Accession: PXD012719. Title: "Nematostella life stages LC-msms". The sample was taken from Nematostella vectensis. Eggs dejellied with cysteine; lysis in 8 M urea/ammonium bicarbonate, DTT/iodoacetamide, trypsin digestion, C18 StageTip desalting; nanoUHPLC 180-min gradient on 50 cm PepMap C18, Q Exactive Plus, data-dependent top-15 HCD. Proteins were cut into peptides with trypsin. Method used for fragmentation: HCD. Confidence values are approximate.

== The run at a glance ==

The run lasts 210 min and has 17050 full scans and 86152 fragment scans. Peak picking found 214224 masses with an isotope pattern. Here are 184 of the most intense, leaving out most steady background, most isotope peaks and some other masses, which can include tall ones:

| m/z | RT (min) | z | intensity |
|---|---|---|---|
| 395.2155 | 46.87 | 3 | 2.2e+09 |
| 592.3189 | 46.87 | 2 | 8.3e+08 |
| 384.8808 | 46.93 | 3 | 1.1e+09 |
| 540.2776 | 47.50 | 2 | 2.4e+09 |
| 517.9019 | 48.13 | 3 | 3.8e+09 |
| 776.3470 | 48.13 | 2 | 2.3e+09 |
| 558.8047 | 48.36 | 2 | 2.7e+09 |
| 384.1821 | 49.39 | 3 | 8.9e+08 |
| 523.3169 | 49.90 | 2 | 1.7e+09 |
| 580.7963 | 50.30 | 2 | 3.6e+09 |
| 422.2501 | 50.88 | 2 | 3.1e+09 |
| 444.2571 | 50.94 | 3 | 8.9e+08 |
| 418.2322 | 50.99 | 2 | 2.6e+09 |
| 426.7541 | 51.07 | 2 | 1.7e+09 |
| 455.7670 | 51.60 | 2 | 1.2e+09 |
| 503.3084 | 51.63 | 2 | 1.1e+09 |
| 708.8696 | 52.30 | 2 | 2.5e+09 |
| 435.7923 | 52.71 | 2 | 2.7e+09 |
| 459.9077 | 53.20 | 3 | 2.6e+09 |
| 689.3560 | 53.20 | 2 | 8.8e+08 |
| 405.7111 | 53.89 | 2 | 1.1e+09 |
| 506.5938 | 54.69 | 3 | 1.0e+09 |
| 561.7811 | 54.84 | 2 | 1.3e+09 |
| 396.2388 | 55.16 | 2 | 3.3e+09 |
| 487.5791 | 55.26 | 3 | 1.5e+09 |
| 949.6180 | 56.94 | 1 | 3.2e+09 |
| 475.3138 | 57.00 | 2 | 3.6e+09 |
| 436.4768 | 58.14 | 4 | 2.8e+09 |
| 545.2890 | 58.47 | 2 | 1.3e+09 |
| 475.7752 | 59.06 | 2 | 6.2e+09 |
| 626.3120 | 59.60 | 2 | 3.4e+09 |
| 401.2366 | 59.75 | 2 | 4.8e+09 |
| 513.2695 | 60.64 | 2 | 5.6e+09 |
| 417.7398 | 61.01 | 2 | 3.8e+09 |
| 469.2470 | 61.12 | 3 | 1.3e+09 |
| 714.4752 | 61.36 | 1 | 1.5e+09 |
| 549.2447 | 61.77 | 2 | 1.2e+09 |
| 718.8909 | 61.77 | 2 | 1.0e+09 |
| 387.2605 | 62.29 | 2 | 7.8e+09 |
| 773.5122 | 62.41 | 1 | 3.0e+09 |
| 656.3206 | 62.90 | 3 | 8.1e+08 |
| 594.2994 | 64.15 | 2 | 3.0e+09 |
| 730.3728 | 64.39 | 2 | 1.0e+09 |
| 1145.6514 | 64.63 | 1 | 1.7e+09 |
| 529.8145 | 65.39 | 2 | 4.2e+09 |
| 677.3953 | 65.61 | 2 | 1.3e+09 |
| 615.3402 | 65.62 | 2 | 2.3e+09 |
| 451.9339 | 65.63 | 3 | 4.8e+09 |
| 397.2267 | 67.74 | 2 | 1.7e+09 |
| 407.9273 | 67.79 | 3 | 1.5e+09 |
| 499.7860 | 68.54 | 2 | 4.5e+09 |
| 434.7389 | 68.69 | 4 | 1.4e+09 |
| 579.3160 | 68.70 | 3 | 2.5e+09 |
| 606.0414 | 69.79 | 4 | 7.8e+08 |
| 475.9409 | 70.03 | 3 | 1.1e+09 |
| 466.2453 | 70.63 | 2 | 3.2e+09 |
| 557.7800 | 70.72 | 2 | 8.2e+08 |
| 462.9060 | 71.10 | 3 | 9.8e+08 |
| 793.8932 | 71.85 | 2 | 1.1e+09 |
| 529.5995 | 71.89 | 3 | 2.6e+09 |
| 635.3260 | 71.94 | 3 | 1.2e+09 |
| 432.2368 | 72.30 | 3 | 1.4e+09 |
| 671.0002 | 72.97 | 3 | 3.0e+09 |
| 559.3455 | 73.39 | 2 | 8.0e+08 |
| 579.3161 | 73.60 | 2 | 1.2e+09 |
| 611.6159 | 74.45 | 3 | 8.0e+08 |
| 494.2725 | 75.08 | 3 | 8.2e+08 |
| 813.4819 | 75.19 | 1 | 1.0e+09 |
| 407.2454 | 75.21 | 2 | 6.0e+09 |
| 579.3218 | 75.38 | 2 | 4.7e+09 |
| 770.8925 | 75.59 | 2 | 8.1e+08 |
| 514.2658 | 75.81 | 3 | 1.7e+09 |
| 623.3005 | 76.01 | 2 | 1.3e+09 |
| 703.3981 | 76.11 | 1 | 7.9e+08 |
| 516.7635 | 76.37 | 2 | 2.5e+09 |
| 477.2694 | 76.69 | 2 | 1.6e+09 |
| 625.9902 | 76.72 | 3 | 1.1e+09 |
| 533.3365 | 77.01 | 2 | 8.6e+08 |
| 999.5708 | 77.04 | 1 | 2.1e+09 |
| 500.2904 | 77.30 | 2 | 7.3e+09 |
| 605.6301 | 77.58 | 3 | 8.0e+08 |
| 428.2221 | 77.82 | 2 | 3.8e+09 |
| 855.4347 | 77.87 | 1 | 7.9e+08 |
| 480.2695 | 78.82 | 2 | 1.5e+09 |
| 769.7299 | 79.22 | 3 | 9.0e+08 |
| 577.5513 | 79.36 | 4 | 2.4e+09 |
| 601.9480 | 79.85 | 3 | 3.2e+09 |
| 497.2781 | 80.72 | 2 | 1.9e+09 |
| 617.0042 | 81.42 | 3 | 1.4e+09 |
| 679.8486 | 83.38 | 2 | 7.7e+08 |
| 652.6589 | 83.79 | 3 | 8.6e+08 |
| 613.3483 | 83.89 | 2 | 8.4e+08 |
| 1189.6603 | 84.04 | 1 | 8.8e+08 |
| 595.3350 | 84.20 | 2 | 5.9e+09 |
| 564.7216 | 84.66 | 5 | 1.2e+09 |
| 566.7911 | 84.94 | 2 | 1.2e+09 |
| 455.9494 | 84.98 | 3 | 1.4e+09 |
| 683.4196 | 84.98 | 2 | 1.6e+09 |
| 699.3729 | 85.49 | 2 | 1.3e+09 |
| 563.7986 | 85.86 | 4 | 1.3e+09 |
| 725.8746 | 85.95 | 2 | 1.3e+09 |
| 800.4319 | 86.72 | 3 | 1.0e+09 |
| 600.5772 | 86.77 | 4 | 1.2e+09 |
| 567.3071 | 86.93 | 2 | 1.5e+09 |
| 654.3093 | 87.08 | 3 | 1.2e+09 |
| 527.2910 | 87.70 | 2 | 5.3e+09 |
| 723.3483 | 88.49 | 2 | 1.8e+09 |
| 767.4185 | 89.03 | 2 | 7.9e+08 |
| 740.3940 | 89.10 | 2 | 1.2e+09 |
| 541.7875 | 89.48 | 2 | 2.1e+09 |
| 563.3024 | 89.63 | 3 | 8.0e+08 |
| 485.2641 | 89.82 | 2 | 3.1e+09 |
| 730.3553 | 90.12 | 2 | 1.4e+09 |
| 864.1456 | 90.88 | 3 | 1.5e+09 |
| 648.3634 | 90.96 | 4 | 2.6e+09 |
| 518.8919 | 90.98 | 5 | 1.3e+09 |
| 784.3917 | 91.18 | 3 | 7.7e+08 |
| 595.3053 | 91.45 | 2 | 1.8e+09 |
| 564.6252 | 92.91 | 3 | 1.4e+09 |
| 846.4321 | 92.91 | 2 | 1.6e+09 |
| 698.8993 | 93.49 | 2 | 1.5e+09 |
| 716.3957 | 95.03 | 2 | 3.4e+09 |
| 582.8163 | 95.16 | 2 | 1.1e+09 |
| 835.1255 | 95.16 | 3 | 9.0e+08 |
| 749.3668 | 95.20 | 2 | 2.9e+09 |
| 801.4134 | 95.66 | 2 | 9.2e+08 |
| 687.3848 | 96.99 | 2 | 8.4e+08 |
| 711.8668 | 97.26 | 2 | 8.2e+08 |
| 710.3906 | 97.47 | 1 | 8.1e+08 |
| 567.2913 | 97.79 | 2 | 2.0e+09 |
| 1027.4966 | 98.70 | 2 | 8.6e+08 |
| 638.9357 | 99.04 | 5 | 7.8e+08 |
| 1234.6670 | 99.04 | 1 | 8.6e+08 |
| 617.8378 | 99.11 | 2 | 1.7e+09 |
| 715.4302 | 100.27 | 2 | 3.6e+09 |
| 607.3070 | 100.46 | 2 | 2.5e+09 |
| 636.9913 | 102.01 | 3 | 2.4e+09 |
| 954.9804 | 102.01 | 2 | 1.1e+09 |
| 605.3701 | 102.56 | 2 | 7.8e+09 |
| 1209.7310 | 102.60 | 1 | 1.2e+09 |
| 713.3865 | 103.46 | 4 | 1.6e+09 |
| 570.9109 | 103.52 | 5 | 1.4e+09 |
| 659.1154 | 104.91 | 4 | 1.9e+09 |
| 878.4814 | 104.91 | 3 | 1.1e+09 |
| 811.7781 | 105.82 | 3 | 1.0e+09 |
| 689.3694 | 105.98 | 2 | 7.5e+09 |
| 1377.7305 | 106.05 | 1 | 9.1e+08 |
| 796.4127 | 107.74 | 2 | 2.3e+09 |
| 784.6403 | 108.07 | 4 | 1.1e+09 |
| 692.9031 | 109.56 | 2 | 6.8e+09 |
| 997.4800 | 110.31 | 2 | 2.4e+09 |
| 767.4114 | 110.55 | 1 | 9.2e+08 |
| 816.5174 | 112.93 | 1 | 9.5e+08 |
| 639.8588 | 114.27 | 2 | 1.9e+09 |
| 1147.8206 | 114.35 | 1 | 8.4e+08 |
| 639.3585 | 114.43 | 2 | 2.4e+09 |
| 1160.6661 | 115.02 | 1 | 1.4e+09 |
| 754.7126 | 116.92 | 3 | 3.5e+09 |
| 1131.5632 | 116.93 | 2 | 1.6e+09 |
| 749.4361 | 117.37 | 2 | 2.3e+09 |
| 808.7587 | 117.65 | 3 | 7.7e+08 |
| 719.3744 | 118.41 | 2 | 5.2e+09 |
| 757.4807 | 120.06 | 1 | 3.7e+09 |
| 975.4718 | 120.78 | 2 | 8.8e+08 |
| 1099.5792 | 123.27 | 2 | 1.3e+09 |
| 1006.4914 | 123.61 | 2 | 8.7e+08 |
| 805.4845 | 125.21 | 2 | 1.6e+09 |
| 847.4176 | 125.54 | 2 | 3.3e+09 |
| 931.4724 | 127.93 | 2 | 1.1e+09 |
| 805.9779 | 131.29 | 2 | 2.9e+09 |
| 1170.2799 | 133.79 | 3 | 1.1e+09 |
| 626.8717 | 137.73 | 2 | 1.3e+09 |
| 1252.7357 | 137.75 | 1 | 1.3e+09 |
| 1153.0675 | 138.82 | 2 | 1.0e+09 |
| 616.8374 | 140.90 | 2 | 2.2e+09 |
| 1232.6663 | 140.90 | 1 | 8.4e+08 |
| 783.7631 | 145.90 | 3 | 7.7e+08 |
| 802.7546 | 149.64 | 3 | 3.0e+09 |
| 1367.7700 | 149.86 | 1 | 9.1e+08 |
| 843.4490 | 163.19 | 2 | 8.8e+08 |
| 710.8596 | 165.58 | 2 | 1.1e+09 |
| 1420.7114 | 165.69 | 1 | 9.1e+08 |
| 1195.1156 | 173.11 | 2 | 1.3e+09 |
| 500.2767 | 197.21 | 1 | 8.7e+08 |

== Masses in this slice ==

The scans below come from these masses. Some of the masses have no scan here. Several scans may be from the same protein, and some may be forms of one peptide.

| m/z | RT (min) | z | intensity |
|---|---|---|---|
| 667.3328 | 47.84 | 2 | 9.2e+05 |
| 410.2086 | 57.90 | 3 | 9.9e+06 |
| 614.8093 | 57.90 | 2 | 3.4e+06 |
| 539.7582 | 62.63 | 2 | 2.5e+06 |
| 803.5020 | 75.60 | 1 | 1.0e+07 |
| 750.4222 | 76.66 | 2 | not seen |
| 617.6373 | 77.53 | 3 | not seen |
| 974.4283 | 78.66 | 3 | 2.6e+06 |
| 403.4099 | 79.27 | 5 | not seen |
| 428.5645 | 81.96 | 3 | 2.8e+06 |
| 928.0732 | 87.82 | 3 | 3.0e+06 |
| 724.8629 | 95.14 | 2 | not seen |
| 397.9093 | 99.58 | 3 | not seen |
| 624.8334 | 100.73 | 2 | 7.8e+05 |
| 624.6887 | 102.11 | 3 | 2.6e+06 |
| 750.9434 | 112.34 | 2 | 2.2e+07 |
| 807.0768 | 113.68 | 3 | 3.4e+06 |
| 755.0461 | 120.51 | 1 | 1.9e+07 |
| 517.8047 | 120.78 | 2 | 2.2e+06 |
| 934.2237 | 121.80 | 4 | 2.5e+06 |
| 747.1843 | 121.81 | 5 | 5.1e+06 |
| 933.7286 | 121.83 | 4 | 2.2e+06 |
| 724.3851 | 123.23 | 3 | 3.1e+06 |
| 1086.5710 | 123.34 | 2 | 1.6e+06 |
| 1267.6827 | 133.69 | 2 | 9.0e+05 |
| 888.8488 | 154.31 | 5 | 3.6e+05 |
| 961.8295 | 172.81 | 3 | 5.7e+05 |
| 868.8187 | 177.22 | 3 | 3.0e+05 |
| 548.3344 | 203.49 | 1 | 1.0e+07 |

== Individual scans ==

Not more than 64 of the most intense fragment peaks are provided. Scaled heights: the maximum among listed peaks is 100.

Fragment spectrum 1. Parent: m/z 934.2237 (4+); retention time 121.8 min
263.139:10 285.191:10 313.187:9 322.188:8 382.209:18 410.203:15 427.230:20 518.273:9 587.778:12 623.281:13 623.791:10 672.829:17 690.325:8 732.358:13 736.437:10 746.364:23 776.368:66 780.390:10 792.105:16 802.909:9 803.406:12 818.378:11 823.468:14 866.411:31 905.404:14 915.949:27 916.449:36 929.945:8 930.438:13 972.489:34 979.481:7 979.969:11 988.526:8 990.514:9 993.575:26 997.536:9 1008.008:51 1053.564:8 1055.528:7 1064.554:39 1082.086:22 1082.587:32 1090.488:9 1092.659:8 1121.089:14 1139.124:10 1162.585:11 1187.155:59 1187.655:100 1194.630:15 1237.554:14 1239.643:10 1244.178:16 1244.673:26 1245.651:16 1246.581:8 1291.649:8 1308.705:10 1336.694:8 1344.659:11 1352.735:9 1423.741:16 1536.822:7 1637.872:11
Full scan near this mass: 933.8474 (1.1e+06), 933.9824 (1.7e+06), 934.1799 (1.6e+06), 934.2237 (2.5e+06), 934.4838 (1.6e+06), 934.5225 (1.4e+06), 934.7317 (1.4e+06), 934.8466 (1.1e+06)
Best hit: AVENFQGDKNAAVFILAIVGDRPTWKDPNNEFR picked at isotope +2 [fair]; or AVEN(deam)FQGDKNAAVFILAIVGDRPTWKDPNNEFR picked at isotope +1 [speculative]; or AVENFQGDKN(deam)AAVFILAIVGDRPTWKDPNNEFR picked at isotope +1 [speculative]
The extra dalton could be deamidation or an isotope peak.
Source protein: Thioredoxin domain-containing protein 17 (NEMVEDRAFT_v1g165587, A7S2D0)
Matched peaks (top candidate): {"322.188": "y2", "587.778": "b11++", "672.829": "b13++", "746.364": "b14++", "776.368": "y6", "780.390": "y12++", "802.909": "b15++", "803.406": "b15++ isotope", "866.411": "y14++", "915.949": "y15++", "916.449": "y15++ isotope", "972.489": "y16++", "1008.008": "y17++", "1064.554": "y18++", "1121.089": "y19++", "1194.630": "y20++", "1244.178": "y21++", "1244.673": "y21++ isotope", "1344.659": "b13"}

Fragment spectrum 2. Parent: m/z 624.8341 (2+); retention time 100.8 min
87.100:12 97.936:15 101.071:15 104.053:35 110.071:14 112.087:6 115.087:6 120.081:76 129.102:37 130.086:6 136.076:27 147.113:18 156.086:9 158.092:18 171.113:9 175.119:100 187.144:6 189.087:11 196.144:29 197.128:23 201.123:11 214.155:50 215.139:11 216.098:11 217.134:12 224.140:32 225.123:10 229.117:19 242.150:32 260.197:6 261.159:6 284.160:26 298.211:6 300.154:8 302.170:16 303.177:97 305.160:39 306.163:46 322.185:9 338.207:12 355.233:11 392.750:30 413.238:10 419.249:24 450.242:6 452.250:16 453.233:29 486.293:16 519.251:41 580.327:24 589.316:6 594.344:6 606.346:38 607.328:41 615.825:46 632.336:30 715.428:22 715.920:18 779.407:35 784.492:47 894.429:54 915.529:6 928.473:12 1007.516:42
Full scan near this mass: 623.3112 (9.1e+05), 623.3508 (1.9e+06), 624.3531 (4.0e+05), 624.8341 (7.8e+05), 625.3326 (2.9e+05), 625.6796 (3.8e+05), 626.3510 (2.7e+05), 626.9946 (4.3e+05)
Best hit: QLIDFITDQR [firm]
Source protein: Nuclear pore complex protein Nup205 (NEMVEDRAFT_v1g137206, A7SXW2)
Matched peaks: {"101.071": "a1", "112.087": "imm. R-NH3", "120.081": "imm. F", "158.092": "y1-NH3", "175.119": "y1", "187.144": "internal-IT-CO", "197.128": "internal-IT-H2O", "201.123": "internal-ID-CO", "214.155": "a2", "215.139": "internal-IT", "224.140": "b2-H2O", "225.123": "b2-NH3", "229.117": "internal-ID", "242.150": "b2", "261.159": "internal-FI", "303.177": "y2", "338.207": "b3-NH3", "355.233": "b3", "452.250": "b4-H2O", "453.233": "b4-NH3", "519.251": "y4", "615.825": "precursor-H2O++", "632.336": "y5", "779.407": "y6", "894.429": "y7", "928.473": "b8-H2O", "1007.516": "y8"}

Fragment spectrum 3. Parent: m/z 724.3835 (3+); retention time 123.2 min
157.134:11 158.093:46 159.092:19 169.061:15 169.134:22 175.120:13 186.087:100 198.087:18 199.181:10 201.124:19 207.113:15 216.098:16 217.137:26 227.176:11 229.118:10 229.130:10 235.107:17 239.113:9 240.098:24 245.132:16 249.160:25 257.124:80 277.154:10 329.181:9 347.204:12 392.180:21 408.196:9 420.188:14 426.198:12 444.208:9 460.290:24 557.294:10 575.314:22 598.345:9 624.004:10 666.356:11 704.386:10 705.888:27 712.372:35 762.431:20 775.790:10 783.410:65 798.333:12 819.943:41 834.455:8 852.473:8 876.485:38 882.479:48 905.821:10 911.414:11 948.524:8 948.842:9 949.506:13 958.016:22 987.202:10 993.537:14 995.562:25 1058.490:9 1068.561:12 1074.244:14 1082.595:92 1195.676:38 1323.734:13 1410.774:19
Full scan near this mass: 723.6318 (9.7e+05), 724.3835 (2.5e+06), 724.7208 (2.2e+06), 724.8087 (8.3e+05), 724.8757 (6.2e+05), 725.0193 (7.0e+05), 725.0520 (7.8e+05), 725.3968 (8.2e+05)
Best hit: NAAYLDLSQISLVAHDIATR [firm]
Source protein: Dihydrolipoamide acetyltransferase component of pyruvate dehydrogenase complex (NEMVEDRAFT_v1g190464, A7SJI4)
Matched peaks: {"158.093": "a2", "169.061": "b2-NH3", "175.120": "y1", "186.087": "b2", "198.087": "internal-SQ-H2O", "201.124": "internal-LS", "207.113": "internal-AY-CO", "216.098": "internal-SQ", "229.118": "internal-LD", "229.130": "a3", "235.107": "internal-AY", "239.113": "b3-H2O", "240.098": "b3-NH3", "249.160": "internal-YL-CO", "257.124": "b3", "277.154": "internal-YL", "329.181": "internal-LSQ", "347.204": "y3", "392.180": "internal-YLD", "420.188": "b4", "444.208": "internal-DLSQ", "460.290": "y4", "575.314": "y5", "598.345": "y11++", "705.888": "y13++", "712.372": "y6", "762.431": "y14++", "783.410": "y7", "819.943": "y15++", "876.485": "y16++", "882.479": "y8", "949.506": "y17-NH3++", "958.016": "y17++", "993.537": "y18++", "995.562": "y9", "1082.595": "y10", "1195.676": "y11", "1323.734": "y12", "1410.774": "y13"}

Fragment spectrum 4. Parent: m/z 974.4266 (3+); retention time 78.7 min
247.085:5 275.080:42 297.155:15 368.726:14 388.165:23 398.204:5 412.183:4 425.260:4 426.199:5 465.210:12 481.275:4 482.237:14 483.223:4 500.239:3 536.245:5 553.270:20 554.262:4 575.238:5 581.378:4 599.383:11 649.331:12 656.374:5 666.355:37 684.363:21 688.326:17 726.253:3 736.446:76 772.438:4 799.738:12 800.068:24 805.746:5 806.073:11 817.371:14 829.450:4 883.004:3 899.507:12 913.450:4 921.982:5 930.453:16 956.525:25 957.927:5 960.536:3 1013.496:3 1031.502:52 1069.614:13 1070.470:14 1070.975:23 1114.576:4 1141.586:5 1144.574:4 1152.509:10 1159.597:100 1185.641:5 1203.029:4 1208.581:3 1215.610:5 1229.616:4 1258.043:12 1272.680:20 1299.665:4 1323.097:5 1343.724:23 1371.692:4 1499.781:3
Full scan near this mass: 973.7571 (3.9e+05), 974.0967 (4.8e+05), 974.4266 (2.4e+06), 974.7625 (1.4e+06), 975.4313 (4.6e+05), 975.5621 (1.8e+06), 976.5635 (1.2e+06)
Best hit: NC(cam)IQTYPEHC(cam)SDDDDLGYPTIIRH picked at isotope +2 [good]
Source protein: Uncharacterized protein (NEMVEDRAFT_v1g238706, A7RJ98)
Matched peaks: {"247.085": "a2", "275.080": "b2", "368.726": "y6++", "388.165": "b3", "425.260": "y3", "581.378": "internal-PTIIR", "726.253": "internal-PEHC(cam)SD", "736.446": "y6", "899.507": "y7", "956.525": "y8", "1069.614": "y9", "1070.470": "y18++", "1070.975": "y18++ isotope", "1258.043": "y21-NH3++", "1299.665": "y11", "1323.097": "y22++"}

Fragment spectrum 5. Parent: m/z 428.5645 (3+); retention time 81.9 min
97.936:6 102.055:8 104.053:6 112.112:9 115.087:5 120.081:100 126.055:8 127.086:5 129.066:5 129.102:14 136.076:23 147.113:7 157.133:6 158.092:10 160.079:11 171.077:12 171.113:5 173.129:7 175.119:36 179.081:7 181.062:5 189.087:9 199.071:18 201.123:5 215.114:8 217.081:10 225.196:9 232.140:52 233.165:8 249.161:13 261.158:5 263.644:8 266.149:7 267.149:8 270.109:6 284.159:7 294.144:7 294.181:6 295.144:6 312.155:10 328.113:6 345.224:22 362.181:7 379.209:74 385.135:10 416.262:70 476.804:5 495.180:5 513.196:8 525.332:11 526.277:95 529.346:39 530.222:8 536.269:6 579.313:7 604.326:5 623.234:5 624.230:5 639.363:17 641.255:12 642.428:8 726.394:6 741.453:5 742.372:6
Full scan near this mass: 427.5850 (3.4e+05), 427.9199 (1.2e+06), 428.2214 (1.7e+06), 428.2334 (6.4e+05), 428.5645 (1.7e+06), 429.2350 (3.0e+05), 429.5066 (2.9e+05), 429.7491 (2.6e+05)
Best hit: GPDDQQLLAGIR picked at isotope +1 [firm]
Source protein: Uncharacterized protein (NEMVEDRAFT_v1g238706, A7RJ98)
Matched peaks: {"127.086": "a2", "158.092": "y1-NH3", "175.119": "y1", "270.109": "b3", "328.113": "internal-PDD", "345.224": "y3", "385.135": "b4", "416.262": "y4", "495.180": "b5-H2O", "513.196": "b5", "529.346": "y5", "604.326": "y11-H2O++", "624.230": "b6-NH3", "641.255": "b6", "642.428": "y6"}

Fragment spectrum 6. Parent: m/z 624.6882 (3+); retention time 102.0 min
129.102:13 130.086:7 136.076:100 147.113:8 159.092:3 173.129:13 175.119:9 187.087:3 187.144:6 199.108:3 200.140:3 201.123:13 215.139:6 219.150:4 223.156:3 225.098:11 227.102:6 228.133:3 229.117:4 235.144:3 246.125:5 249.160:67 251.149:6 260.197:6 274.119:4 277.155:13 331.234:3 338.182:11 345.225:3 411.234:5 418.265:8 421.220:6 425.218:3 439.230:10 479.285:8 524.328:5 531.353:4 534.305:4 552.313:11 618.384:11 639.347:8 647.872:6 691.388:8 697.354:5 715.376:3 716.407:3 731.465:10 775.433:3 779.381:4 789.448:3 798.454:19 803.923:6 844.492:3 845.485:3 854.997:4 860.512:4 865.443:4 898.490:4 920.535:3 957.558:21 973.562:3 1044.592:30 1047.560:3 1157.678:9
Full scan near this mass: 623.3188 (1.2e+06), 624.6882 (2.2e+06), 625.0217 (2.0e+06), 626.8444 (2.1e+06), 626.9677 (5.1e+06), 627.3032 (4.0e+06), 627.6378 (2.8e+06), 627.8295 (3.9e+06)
Best hit: YLTLSHISPELSLSAIK [firm]
Source protein: Nuclear pore complex protein Nup205 (NEMVEDRAFT_v1g137206, A7SXW2)
Matched peaks: {"129.102": "y1-H2O", "130.086": "y1-NH3", "136.076": "imm. Y", "147.113": "y1", "187.144": "internal-LT-CO", "199.108": "internal-PE-CO", "201.123": "y4-NH3++", "215.139": "internal-LT", "223.156": "internal-HI-CO", "225.098": "internal-SH", "227.102": "internal-PE", "249.160": "a2", "251.149": "internal-HI", "260.197": "y2", "277.155": "b2", "331.234": "y3", "338.182": "internal-LSH", "418.265": "y4", "439.230": "internal-TLSH", "479.285": "y9++", "531.353": "y5", "618.384": "y6", "647.872": "y12++", "691.388": "y13++", "715.376": "b6", "731.465": "y7", "789.448": "y15-H2O++", "798.454": "y15++", "854.997": "y16++", "860.512": "y8", "957.558": "y9", "1044.592": "y10", "1157.678": "y11"}

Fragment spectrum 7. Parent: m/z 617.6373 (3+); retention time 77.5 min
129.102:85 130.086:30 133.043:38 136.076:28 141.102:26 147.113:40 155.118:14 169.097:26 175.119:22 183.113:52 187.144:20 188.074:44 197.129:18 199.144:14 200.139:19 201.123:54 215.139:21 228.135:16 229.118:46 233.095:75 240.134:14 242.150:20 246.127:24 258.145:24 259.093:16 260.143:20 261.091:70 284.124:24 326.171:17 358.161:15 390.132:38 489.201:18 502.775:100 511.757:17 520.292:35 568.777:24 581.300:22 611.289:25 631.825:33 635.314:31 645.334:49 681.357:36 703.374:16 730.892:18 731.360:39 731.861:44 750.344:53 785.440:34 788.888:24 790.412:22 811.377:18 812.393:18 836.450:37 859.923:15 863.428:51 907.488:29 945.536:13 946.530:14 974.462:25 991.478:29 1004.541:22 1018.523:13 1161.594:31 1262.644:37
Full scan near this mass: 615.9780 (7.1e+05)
Best hit: MEEVVTGLQIDDGGMKK picked at isotope +1 [firm]
Source protein: DNA damage-binding protein 1 (NEMVEDRAFT_v1g241997, A7S0J1)
Matched peaks: {"129.102": "y1-H2O", "130.086": "y1-NH3", "147.113": "y1", "233.095": "a2", "240.134": "internal-VTG-H2O", "258.145": "internal-VTG", "261.091": "b2", "358.161": "internal-EEV", "390.132": "b3", "489.201": "b4", "520.292": "y5", "581.300": "y11++", "631.825": "y12++", "635.314": "y6", "681.357": "y13++", "730.892": "y14++", "750.344": "y7", "863.428": "y8", "974.462": "y9-NH3", "991.478": "y9", "1161.594": "y11", "1262.644": "y12"}

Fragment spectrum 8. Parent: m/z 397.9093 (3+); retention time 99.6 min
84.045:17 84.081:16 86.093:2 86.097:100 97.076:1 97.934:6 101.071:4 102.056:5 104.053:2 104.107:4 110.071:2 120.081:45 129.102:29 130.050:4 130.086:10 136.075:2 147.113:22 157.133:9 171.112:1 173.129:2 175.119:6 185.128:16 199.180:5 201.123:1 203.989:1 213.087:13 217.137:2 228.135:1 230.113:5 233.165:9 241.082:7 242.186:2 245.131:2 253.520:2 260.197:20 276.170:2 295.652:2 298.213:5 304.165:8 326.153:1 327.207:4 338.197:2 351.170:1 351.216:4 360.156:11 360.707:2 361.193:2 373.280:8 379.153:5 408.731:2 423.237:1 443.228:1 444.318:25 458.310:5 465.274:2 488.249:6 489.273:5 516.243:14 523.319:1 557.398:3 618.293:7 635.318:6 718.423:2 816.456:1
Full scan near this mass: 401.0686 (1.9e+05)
Best hit: FKPDFIALLK [firm]
Source protein: Nuclear pore complex protein Nup205 (NEMVEDRAFT_v1g137206, A7SXW2)
Matched peaks: {"84.081": "imm. K-NH3", "86.097": "imm. L/I", "120.081": "imm. F", "129.102": "y1-H2O", "130.086": "y1-NH3", "147.113": "y1", "157.133": "internal-IA-CO", "185.128": "internal-IA", "213.087": "internal-PD", "242.186": "y2-H2O", "260.197": "y2", "276.170": "b2", "298.213": "internal-IAL", "360.156": "internal-PDF", "373.280": "y3", "444.318": "y4", "488.249": "b4", "557.398": "y5", "618.293": "b5-NH3", "635.318": "b5"}

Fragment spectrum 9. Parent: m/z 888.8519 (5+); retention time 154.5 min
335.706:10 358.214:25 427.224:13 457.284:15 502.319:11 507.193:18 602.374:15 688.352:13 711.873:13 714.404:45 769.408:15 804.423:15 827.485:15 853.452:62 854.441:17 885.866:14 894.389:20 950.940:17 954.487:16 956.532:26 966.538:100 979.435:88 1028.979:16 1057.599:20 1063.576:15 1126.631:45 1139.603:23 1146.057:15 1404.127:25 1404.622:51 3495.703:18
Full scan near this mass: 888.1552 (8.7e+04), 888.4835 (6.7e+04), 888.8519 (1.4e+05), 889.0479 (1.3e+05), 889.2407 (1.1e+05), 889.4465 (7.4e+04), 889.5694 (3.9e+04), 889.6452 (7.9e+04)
Best hit: FVHLAGDLLPLPLFVPYMDMLVGLC(cam)TSPQGAHHC(cam)FNMLK picked at isotope +1 [tentative]
Source protein: Nuclear pore complex protein Nup205 (NEMVEDRAFT_v1g137206, A7SXW2), if the peptide is right
Matched peaks: {"427.224": "b8++", "853.452": "b8", "885.866": "y15-NH3++", "894.389": "y15++", "950.940": "y16++", "966.538": "b9", "979.435": "y17++", "1028.979": "y18++", "1063.576": "b10", "1404.127": "y24++", "1404.622": "y24++ isotope"}

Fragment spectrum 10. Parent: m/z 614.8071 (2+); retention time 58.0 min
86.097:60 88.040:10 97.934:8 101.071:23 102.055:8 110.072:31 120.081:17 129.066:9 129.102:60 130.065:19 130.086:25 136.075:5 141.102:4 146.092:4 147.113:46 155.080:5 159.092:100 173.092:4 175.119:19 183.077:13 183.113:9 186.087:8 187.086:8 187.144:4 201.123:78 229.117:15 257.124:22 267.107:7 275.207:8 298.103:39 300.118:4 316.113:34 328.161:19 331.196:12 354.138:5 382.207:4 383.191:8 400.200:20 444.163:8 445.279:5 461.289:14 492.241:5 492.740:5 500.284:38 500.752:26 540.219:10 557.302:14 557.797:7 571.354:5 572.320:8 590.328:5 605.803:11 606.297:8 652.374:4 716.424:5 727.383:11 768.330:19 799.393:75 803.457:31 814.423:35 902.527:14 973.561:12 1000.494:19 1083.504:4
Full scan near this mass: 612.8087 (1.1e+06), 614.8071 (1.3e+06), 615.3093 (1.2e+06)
Best hit: DLWSHEWKK [firm]
Source protein: Uncharacterized protein (NEMVEDRAFT_v1g238706, A7RJ98)
Matched peaks: {"86.097": "imm. L/I", "88.040": "a1", "102.055": "imm. E", "110.072": "imm. H", "129.102": "y1-H2O", "130.086": "y1-NH3", "147.113": "y1", "159.092": "imm. W", "201.123": "a2", "229.117": "b2", "267.107": "internal-HE", "275.207": "y2", "354.138": "internal-SHE", "461.289": "y3", "492.241": "y7-NH3++", "492.740": "y7-NH3++ isotope", "500.752": "y7++", "540.219": "internal-WSHE", "557.302": "y8++", "572.320": "y4-H2O", "590.328": "y4", "605.803": "precursor-H2O++", "606.297": "precursor-NH3++", "727.383": "y5", "768.330": "b6", "814.423": "y6", "1000.494": "y7"}

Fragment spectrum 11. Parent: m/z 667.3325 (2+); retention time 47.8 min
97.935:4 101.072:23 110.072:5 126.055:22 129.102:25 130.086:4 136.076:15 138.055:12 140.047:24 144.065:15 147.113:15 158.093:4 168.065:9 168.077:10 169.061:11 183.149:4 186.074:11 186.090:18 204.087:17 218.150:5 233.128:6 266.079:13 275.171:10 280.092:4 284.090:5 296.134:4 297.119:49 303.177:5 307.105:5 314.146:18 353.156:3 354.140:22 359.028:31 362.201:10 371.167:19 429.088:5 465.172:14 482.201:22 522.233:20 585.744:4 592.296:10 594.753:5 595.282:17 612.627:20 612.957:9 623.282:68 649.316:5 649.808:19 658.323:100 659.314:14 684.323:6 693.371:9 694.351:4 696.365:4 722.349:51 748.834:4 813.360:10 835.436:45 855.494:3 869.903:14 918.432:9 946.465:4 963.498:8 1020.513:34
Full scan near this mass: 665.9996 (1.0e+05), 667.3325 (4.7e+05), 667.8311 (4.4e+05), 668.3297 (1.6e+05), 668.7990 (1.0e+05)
Best hit: QGQGQLVTC(cam)SGAK [firm]
Source protein: DNA damage-binding protein 1 (NEMVEDRAFT_v1g241997, A7S0J1)
Matched peaks: {"101.072": "a1", "129.102": "y1-H2O", "130.086": "y1-NH3", "147.113": "y1", "158.093": "a2", "168.077": "b2-H2O", "169.061": "b2-NH3", "186.090": "b2", "218.150": "y2", "275.171": "y3", "296.134": "b3-H2O", "297.119": "b3-NH3", "314.146": "b3", "353.156": "b4-H2O", "354.140": "b4-NH3", "362.201": "y4", "371.167": "b4", "482.201": "b5-NH3", "522.233": "y5", "595.282": "b6-NH3", "623.282": "y6", "658.323": "precursor-H2O++", "693.371": "b7-H2O", "694.351": "b7-NH3", "722.349": "y7", "835.436": "y8", "946.465": "y9-NH3", "963.498": "y9", "1020.513": "y10"}

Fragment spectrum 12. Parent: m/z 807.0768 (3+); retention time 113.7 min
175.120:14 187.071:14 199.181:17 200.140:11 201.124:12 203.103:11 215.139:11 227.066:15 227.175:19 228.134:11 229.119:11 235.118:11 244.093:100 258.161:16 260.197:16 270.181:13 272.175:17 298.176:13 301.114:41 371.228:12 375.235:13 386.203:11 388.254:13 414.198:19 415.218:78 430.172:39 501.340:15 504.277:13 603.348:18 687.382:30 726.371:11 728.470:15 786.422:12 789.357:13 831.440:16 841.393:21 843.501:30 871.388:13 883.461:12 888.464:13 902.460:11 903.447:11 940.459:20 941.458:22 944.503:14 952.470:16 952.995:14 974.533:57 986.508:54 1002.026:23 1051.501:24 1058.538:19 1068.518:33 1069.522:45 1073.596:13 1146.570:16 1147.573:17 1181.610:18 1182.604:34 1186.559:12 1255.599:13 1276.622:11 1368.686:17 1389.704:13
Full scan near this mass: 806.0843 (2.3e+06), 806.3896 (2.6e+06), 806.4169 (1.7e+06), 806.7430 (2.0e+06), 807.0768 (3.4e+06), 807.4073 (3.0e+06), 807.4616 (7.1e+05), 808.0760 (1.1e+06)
Best hit: TTIPHVYASTDC(cam)VMDNLLQLK [good]
Source protein: Dihydrolipoamide acetyltransferase component of pyruvate dehydrogenase complex (NEMVEDRAFT_v1g190464, A7SJI4)
Matched peaks: {"203.103": "b2", "260.197": "y2", "298.176": "b3-H2O", "371.228": "y3-NH3", "388.254": "y3", "501.340": "y4", "728.470": "y6", "843.501": "y7", "883.461": "b8", "952.470": "b9-H2O", "974.533": "y8", "1073.596": "y9", "1186.559": "b11"}

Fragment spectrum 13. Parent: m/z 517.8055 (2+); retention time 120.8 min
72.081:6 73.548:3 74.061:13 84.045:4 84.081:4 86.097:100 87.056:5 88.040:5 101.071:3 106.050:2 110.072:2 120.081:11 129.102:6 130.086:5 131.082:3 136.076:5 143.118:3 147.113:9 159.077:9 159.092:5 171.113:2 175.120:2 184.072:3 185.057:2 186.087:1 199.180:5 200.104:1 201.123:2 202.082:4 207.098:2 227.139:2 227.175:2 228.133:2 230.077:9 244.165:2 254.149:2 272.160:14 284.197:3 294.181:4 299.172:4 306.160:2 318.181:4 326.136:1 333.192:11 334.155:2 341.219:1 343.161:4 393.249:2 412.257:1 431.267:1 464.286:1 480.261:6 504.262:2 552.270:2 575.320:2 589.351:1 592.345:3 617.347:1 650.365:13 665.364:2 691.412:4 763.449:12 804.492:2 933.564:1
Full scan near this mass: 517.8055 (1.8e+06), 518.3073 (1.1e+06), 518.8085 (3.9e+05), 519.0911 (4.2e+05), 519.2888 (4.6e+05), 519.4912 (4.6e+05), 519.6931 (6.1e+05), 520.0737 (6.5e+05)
Best hit: TGILGIFWK [firm]
Source protein: Protein kish (NEMVEDRAFT_v1g154227, A7TC00)
Matched peaks: {"74.061": "a1", "84.081": "imm. K-NH3", "86.097": "imm. L/I", "120.081": "imm. F", "129.102": "y1-H2O", "130.086": "y1-NH3", "131.082": "a2", "143.118": "internal-GI-CO", "147.113": "y1", "159.077": "b2", "159.092": "imm. W", "171.113": "internal-GI", "199.180": "internal-IL-CO", "227.175": "internal-IL", "244.165": "a3", "254.149": "b3-H2O", "272.160": "b3", "284.197": "internal-GIL", "306.160": "internal-FW-CO", "318.181": "internal-GIF", "333.192": "y2", "334.155": "internal-FW", "341.219": "internal-GILG", "431.267": "internal-LGIF", "480.261": "y3", "504.262": "internal-GIFW", "650.365": "y5", "763.449": "y6", "933.564": "y8"}

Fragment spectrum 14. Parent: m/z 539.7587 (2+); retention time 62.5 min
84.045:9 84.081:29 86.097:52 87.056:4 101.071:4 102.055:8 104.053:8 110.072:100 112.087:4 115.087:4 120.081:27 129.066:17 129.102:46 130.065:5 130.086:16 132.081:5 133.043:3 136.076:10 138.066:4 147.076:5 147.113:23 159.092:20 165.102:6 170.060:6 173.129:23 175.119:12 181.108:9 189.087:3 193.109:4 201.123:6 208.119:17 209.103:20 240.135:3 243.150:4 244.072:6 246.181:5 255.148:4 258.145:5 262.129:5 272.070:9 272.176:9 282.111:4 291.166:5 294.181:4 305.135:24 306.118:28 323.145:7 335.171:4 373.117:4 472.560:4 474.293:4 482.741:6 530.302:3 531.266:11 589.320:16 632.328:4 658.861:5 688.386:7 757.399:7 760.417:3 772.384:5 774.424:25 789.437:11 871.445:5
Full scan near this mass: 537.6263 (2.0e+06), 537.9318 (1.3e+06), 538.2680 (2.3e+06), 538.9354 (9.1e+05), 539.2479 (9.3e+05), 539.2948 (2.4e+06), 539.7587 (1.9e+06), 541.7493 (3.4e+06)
Best hit: EC(cam)TVDDLVK [firm]
Source protein: DNA damage-binding protein 1 (NEMVEDRAFT_v1g241997, A7S0J1)
Matched peaks: {"84.045": "imm. E-H2O", "84.081": "imm. K-NH3", "86.097": "imm. L/I", "102.055": "a1", "129.102": "y1-H2O", "130.086": "y1-NH3", "133.043": "imm. C(cam)", "147.113": "y1", "246.181": "y2", "272.070": "b2-H2O", "373.117": "b3-H2O", "474.293": "y4", "589.320": "y5", "688.386": "y6", "789.437": "y7"}

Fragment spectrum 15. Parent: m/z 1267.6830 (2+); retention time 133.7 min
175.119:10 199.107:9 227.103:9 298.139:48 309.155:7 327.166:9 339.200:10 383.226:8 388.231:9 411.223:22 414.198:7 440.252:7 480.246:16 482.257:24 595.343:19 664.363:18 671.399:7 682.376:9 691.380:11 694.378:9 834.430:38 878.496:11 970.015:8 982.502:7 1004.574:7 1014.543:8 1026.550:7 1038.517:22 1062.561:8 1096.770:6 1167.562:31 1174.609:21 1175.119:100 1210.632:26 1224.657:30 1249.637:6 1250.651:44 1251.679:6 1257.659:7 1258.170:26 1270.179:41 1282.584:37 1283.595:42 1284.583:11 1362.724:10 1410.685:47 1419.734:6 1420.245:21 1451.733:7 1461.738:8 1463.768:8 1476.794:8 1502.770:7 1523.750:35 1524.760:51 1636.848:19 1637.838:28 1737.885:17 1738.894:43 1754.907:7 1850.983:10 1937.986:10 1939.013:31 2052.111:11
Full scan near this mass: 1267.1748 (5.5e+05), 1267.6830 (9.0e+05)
Best hit: IAPEALSLTILKDEGFPFMAGGVR picked at isotope +2 [firm]
Source protein: B30.2/SPRY domain-containing protein (NEMVEDRAFT_v1g130825, A7ST89)
Matched peaks: {"175.119": "y1", "298.139": "internal-APE", "383.226": "a4", "388.231": "y4", "411.223": "b4", "482.257": "b5", "595.343": "b6", "664.363": "b7-H2O", "682.376": "b7", "834.430": "y8", "878.496": "b9-H2O", "1038.517": "y10", "1167.562": "y11", "1174.609": "y22++", "1175.119": "y22++ isotope", "1257.659": "precursor-H2O++", "1258.170": "precursor-NH3++", "1282.584": "y12", "1283.595": "y12 isotope", "1410.685": "y13", "1523.750": "y14", "1524.760": "y14 isotope", "1636.848": "y15", "1637.838": "y15 isotope", "1737.885": "y16", "1738.894": "y16 isotope", "1850.983": "y17", "1937.986": "y18"}

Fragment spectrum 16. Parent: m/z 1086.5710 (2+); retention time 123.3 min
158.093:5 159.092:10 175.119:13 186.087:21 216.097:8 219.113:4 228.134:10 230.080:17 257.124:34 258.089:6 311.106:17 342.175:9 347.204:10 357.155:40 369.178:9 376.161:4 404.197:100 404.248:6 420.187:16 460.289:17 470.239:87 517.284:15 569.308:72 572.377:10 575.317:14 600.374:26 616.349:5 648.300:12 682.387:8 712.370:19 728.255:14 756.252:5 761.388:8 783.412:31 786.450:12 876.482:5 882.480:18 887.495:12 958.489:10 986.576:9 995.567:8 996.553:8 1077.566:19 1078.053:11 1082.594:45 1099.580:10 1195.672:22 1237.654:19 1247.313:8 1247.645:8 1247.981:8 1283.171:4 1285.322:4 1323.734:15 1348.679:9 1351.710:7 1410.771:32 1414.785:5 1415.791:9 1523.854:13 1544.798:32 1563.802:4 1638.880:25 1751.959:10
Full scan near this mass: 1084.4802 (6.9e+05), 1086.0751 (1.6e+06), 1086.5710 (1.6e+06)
Best hit: NAAYLDLSQISLVAHDIATR picked at isotope +1 [firm]
Source protein: Dihydrolipoamide acetyltransferase component of pyruvate dehydrogenase complex (NEMVEDRAFT_v1g190464, A7SJI4)
Matched peaks: {"158.093": "a2", "175.119": "y1", "186.087": "b2", "257.124": "b3", "347.204": "y3", "420.187": "b4", "460.289": "y4", "575.317": "y5", "648.300": "b6", "712.370": "y6", "761.388": "b7", "783.412": "y7", "876.482": "y16++", "882.480": "y8", "995.567": "y9", "1077.566": "precursor-NH3++", "1082.594": "y10", "1195.672": "y11", "1323.734": "y12", "1410.771": "y13", "1523.854": "y14", "1638.880": "y15", "1751.959": "y16"}

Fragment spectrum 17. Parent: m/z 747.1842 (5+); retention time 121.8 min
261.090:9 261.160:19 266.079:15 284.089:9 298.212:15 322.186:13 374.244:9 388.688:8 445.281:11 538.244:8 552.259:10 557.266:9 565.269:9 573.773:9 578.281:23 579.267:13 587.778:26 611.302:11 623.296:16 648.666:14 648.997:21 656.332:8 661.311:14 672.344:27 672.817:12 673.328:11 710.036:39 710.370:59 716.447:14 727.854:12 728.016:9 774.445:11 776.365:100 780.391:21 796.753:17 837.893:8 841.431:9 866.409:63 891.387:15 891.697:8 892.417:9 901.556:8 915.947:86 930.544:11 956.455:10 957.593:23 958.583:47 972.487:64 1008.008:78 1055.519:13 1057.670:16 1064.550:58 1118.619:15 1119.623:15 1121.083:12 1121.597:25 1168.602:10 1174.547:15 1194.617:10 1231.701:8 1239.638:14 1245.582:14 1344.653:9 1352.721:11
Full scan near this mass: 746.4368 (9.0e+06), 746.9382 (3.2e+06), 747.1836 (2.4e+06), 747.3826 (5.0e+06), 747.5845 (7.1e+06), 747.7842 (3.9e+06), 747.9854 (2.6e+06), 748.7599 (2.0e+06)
Best hit: AVENFQGDKNAAVFILAIVGDRPTWKDPNNEFR [firm]
Source protein: Thioredoxin domain-containing protein 17 (NEMVEDRAFT_v1g165587, A7S2D0)
Matched peaks: {"261.160": "internal-FI", "298.212": "internal-ILA", "322.186": "y2", "374.244": "internal-FIL", "388.688": "y6++", "445.281": "internal-FILA", "552.259": "b10++", "565.269": "y4", "579.267": "b11-NH3++", "587.778": "b11++", "623.296": "b12++", "648.666": "y16+++", "648.997": "y16+++ isotope", "661.311": "y5-H2O", "672.344": "y17+++", "710.036": "y18+++", "710.370": "y18+++ isotope", "776.365": "y6", "780.391": "y12++", "796.753": "y20+++", "837.893": "y13++", "866.409": "y14++", "891.387": "y7", "915.947": "y15++", "972.487": "y16++", "1008.008": "y17++", "1064.550": "y18++", "1121.083": "y19++", "1174.547": "b11", "1194.617": "y20++", "1245.582": "b12", "1344.653": "b13"}

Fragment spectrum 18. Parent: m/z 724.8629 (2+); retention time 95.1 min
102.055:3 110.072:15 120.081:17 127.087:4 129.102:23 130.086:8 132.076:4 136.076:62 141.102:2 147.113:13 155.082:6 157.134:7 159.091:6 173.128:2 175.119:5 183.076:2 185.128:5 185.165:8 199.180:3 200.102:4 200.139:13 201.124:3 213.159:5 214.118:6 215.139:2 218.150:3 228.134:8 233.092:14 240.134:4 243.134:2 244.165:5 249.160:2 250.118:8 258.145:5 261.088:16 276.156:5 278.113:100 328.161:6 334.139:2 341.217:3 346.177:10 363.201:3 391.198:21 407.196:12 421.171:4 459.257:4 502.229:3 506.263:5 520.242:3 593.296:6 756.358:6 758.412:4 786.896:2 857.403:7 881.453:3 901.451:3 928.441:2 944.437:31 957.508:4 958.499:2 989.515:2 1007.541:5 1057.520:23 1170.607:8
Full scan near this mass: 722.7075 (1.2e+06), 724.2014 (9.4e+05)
Best hit: YNILSTYSVMEK picked at isotope +1 [firm]
Source protein: B30.2/SPRY domain-containing protein (NEMVEDRAFT_v1g130825, A7ST89)
Matched peaks: {"102.055": "imm. E", "129.102": "y1-H2O", "130.086": "y1-NH3", "136.076": "imm. Y", "147.113": "y1", "173.128": "internal-LS-CO", "200.139": "internal-NI-CO", "201.124": "internal-LS", "228.134": "internal-NI", "250.118": "a2", "258.145": "y2-H2O", "261.088": "b2-NH3", "276.156": "y2", "278.113": "b2", "341.217": "internal-NIL", "363.201": "a3", "391.198": "b3", "407.196": "y3", "506.263": "y4", "593.296": "y5", "756.358": "y6", "857.403": "y7", "944.437": "y8", "1057.520": "y9", "1170.607": "y10"}

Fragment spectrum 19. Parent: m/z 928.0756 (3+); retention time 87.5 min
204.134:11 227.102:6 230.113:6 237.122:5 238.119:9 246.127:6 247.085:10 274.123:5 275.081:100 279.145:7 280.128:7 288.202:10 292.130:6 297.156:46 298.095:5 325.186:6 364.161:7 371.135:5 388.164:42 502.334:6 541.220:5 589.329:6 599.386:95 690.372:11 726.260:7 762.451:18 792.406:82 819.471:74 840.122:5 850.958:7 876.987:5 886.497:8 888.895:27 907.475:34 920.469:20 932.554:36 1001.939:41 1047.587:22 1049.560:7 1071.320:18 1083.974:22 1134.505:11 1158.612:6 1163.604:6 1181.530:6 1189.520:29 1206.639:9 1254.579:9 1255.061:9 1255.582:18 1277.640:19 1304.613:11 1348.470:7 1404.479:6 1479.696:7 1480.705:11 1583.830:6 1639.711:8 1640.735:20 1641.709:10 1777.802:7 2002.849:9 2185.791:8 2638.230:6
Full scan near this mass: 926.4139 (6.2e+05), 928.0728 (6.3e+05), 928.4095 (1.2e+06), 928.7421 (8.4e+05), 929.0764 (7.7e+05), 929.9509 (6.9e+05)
Best hit: NC(cam)IQTYPEHC(cam)SDDDDLGYPTIIR [firm]
Source protein: Uncharacterized protein (NEMVEDRAFT_v1g238706, A7RJ98)
Matched peaks: {"227.102": "internal-PE", "230.113": "internal-QT", "246.127": "internal-C(cam)I-CO", "247.085": "a2", "274.123": "internal-C(cam)I", "275.081": "b2", "288.202": "y2", "298.095": "internal-HC(cam)", "364.161": "internal-PEH", "371.135": "b3-NH3", "388.164": "b3", "502.334": "y4", "599.386": "y5", "762.451": "y6", "819.471": "y7", "888.895": "y15++", "932.554": "y8", "1001.939": "y17++", "1047.587": "y9", "1189.520": "y20-NH3++", "1254.579": "y21++", "1277.640": "y11", "1479.696": "y13", "1480.705": "y13 isotope", "1639.711": "y14"}

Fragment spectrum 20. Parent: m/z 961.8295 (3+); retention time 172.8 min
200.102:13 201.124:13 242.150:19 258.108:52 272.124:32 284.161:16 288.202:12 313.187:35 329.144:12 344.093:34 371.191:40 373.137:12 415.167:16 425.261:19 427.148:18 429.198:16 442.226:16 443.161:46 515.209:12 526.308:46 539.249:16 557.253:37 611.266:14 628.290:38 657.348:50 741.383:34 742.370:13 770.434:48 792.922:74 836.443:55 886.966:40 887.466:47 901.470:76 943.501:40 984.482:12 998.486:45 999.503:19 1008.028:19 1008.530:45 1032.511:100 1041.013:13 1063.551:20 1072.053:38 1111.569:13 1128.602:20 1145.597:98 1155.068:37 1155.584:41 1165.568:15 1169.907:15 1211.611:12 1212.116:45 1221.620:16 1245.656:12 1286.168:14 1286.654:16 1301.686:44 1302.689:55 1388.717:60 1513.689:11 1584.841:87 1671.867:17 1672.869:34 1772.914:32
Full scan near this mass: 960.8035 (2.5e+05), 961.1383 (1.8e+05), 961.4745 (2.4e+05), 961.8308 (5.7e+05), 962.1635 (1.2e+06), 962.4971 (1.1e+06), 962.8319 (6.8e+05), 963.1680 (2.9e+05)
Best hit: IAQEDALQELTSPVSGVIMMLMTHLR [firm]
Source protein: Nuclear pore complex protein Nup205 (NEMVEDRAFT_v1g137206, A7SXW2)
Matched peaks: {"200.102": "internal-AQ", "242.150": "internal-LQ", "258.108": "internal-QE", "284.161": "internal-SPV", "288.202": "y2", "313.187": "b3", "329.144": "internal-AQE", "371.191": "internal-LQE", "373.137": "internal-QED", "425.261": "y3", "429.198": "internal-EDAL", "442.226": "b4", "526.308": "y4", "539.249": "b5-H2O", "557.253": "b5", "611.266": "b6-NH3", "628.290": "b6", "657.348": "y5", "741.383": "b7", "770.434": "y6", "792.922": "y14++", "836.443": "y15++", "886.966": "y16++", "887.466": "y16++ isotope", "901.470": "y7", "943.501": "y17++", "998.486": "b9", "999.503": "y18-NH3++", "1008.028": "y18++", "1008.530": "y18++ isotope", "1032.511": "y8", "1063.551": "y19-NH3++", "1072.053": "y19++", "1111.569": "b10", "1128.602": "y20++", "1145.597": "y9", "1221.620": "y22++", "1301.686": "y11", "1302.689": "y11 isotope", "1388.717": "y12", "1584.841": "y14", "1671.867": "y15", "1772.914": "y16"}

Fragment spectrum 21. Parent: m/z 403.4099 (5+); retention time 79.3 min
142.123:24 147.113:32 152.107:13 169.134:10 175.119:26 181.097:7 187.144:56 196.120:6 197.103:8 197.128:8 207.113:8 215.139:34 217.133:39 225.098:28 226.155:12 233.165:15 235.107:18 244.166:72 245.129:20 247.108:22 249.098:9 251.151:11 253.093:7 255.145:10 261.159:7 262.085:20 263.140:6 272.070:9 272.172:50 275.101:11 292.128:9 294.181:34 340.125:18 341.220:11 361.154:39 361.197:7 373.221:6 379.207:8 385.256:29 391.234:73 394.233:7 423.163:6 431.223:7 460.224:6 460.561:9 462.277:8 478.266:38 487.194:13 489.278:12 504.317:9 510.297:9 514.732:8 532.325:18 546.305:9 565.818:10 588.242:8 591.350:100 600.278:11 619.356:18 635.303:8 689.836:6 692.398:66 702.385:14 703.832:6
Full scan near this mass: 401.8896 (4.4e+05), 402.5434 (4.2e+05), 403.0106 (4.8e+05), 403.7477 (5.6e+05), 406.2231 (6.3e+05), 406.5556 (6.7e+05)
Best hit: TSHDFLYQHLQHLPFK picked at isotope +2 [fair]
Source protein: Nuclear pore complex protein Nup205 (NEMVEDRAFT_v1g137206, A7SXW2), if the peptide is right
Matched peaks: {"147.113": "y1", "196.120": "y3++", "294.181": "y2", "373.221": "y3-H2O", "391.234": "y3", "423.163": "b4-H2O", "504.317": "y4", "510.297": "y8++", "588.242": "b5"}

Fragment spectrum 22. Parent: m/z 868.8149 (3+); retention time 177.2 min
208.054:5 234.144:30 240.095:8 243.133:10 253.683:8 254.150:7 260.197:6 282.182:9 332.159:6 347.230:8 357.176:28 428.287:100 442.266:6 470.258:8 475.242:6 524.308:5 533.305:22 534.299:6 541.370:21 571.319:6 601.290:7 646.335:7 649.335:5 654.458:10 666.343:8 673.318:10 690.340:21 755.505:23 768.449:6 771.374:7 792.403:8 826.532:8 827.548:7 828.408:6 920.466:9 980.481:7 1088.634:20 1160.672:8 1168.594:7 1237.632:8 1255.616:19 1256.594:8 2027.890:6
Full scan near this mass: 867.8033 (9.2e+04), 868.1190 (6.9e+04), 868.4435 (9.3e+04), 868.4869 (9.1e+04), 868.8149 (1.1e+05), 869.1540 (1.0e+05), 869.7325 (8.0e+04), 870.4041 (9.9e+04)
Best hit: no peptide assigned

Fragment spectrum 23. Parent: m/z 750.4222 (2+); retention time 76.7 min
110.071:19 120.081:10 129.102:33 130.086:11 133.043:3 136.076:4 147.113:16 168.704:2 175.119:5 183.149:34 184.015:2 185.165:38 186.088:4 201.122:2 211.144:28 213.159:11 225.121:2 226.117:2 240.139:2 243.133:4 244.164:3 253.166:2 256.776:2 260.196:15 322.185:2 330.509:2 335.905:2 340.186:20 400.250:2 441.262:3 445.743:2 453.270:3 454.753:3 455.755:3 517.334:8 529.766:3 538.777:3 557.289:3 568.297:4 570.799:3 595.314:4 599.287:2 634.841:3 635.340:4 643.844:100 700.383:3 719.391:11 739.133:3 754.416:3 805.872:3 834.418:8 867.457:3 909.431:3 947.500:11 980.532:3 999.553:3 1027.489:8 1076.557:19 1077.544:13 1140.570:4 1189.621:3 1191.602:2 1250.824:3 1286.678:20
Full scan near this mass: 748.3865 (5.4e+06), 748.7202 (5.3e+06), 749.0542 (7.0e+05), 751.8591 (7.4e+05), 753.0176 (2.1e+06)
Best hit: VIPLELDSDKELK picked at isotope +1 [firm]
Source protein: DNA damage-binding protein 1 (NEMVEDRAFT_v1g241997, A7S0J1)
Matched peaks: {"129.102": "y1-H2O", "130.086": "y1-NH3", "147.113": "y1", "183.149": "internal-IP-CO", "185.165": "a2", "211.144": "internal-IP", "213.159": "b2", "225.121": "internal-LE-H2O", "243.133": "internal-LE", "260.196": "y2", "340.186": "internal-PLE", "453.270": "internal-IPLE", "517.334": "y4", "529.766": "y9-H2O++", "538.777": "y9++", "568.297": "internal-PLELD", "595.314": "y10++", "634.841": "y11-H2O++", "635.340": "y11-NH3++", "643.844": "y11++", "700.383": "y12++", "719.391": "y6", "834.418": "y7", "947.500": "y8", "1076.557": "y9", "1189.621": "y10", "1286.678": "y11"}

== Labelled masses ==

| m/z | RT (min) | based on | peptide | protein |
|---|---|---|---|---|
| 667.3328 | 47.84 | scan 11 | QGQGQLVTC(cam)SGAK | DNA damage-binding protein 1 (A7S0J1) |
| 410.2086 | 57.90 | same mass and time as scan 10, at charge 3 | DLWSHEWKK | Uncharacterized protein (A7RJ98) |
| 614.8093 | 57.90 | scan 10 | DLWSHEWKK | Uncharacterized protein (A7RJ98) |
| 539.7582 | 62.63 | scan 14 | EC(cam)TVDDLVK | DNA damage-binding protein 1 (A7S0J1) |
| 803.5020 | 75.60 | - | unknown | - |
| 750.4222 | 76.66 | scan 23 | VIPLELDSDKELK picked at isotope +1 | DNA damage-binding protein 1 (A7S0J1) |
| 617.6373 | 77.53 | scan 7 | MEEVVTGLQIDDGGMKK picked at isotope +1 | DNA damage-binding protein 1 (A7S0J1) |
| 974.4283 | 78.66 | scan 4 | NC(cam)IQTYPEHC(cam)SDDDDLGYPTIIRH picked at isotope +2 | Uncharacterized protein (A7RJ98) |
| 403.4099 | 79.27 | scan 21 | TSHDFLYQHLQHLPFK picked at isotope +2 (uncertain) | Nuclear pore complex protein Nup205 (A7SXW2), if the peptide is right |
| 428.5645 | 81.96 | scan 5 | GPDDQQLLAGIR picked at isotope +1 | Uncharacterized protein (A7RJ98) |
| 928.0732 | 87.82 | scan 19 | NC(cam)IQTYPEHC(cam)SDDDDLGYPTIIR | Uncharacterized protein (A7RJ98) |
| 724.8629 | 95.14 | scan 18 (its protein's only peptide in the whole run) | YNILSTYSVMEK picked at isotope +1 | B30.2/SPRY domain-containing protein (A7ST89) (rests on one peptide) |
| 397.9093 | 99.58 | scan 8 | FKPDFIALLK | Nuclear pore complex protein Nup205 (A7SXW2) |
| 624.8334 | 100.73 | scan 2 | QLIDFITDQR | Nuclear pore complex protein Nup205 (A7SXW2) |
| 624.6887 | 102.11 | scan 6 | YLTLSHISPELSLSAIK | Nuclear pore complex protein Nup205 (A7SXW2) |
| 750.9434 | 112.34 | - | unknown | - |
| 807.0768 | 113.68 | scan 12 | TTIPHVYASTDC(cam)VMDNLLQLK | Dihydrolipoamide acetyltransferase component of pyruvate dehydrogenase complex (A7SJI4) |
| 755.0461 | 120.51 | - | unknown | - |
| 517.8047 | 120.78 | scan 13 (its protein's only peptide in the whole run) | TGILGIFWK | Protein kish (A7TC00) (rests on one peptide) |
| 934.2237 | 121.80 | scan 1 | AVENFQGDKNAAVFILAIVGDRPTWKDPNNEFR picked at isotope +2 (uncertain) | Thioredoxin domain-containing protein 17 (A7S2D0) |
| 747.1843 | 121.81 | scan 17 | AVENFQGDKNAAVFILAIVGDRPTWKDPNNEFR | Thioredoxin domain-containing protein 17 (A7S2D0) |
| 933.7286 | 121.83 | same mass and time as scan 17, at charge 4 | AVENFQGDKNAAVFILAIVGDRPTWKDPNNEFR | Thioredoxin domain-containing protein 17 (A7S2D0) |
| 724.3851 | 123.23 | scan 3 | NAAYLDLSQISLVAHDIATR | Dihydrolipoamide acetyltransferase component of pyruvate dehydrogenase complex (A7SJI4) |
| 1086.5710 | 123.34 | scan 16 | NAAYLDLSQISLVAHDIATR picked at isotope +1 | Dihydrolipoamide acetyltransferase component of pyruvate dehydrogenase complex (A7SJI4) |
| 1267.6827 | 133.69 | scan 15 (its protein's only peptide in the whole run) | IAPEALSLTILKDEGFPFMAGGVR picked at isotope +2 | B30.2/SPRY domain-containing protein (A7ST89) (rests on one peptide) |
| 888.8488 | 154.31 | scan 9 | FVHLAGDLLPLPLFVPYMDMLVGLC(cam)TSPQGAHHC(cam)FNMLK picked at isotope +1 (uncertain) | Nuclear pore complex protein Nup205 (A7SXW2), if the peptide is right |
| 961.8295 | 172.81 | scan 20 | IAQEDALQELTSPVSGVIMMLMTHLR | Nuclear pore complex protein Nup205 (A7SXW2) |
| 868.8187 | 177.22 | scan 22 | unknown | - |
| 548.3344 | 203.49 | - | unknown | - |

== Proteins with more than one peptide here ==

- Scans 2, 6, 8 and 20: 4 peptides of Nuclear pore complex protein Nup205 (NEMVEDRAFT_v1g137206, A7SXW2). These scans cover residues 34-43, 204-213, 892-908 and 1340-1365 of its 1957 residues. Scans 9 and 21 may belong here too.
- Scans 3, 12 and 16: 2 peptides of Dihydrolipoamide acetyltransferase component of pyruvate dehydrogenase complex (NEMVEDRAFT_v1g190464, A7SJI4). These scans cover residues 198-218 and 282-301 of its 396 residues.
- Scans 4, 5, 10 and 19: 4 peptides of Uncharacterized protein (NEMVEDRAFT_v1g238706, A7RJ98). These scans cover residues 125-133, 204-215 and 226-249 of its 249 residues.
- Scans 7, 11, 14 and 23: 4 peptides of DNA damage-binding protein 1 (NEMVEDRAFT_v1g241997, A7S0J1). These scans cover residues 140-152, 369-381 and 1123-1148 of its 1157 residues.
- Scans 15 and 18: 2 peptides of B30.2/SPRY domain-containing protein (NEMVEDRAFT_v1g130825, A7ST89). These scans cover residues 24-47 and 247-258 of its 368 residues.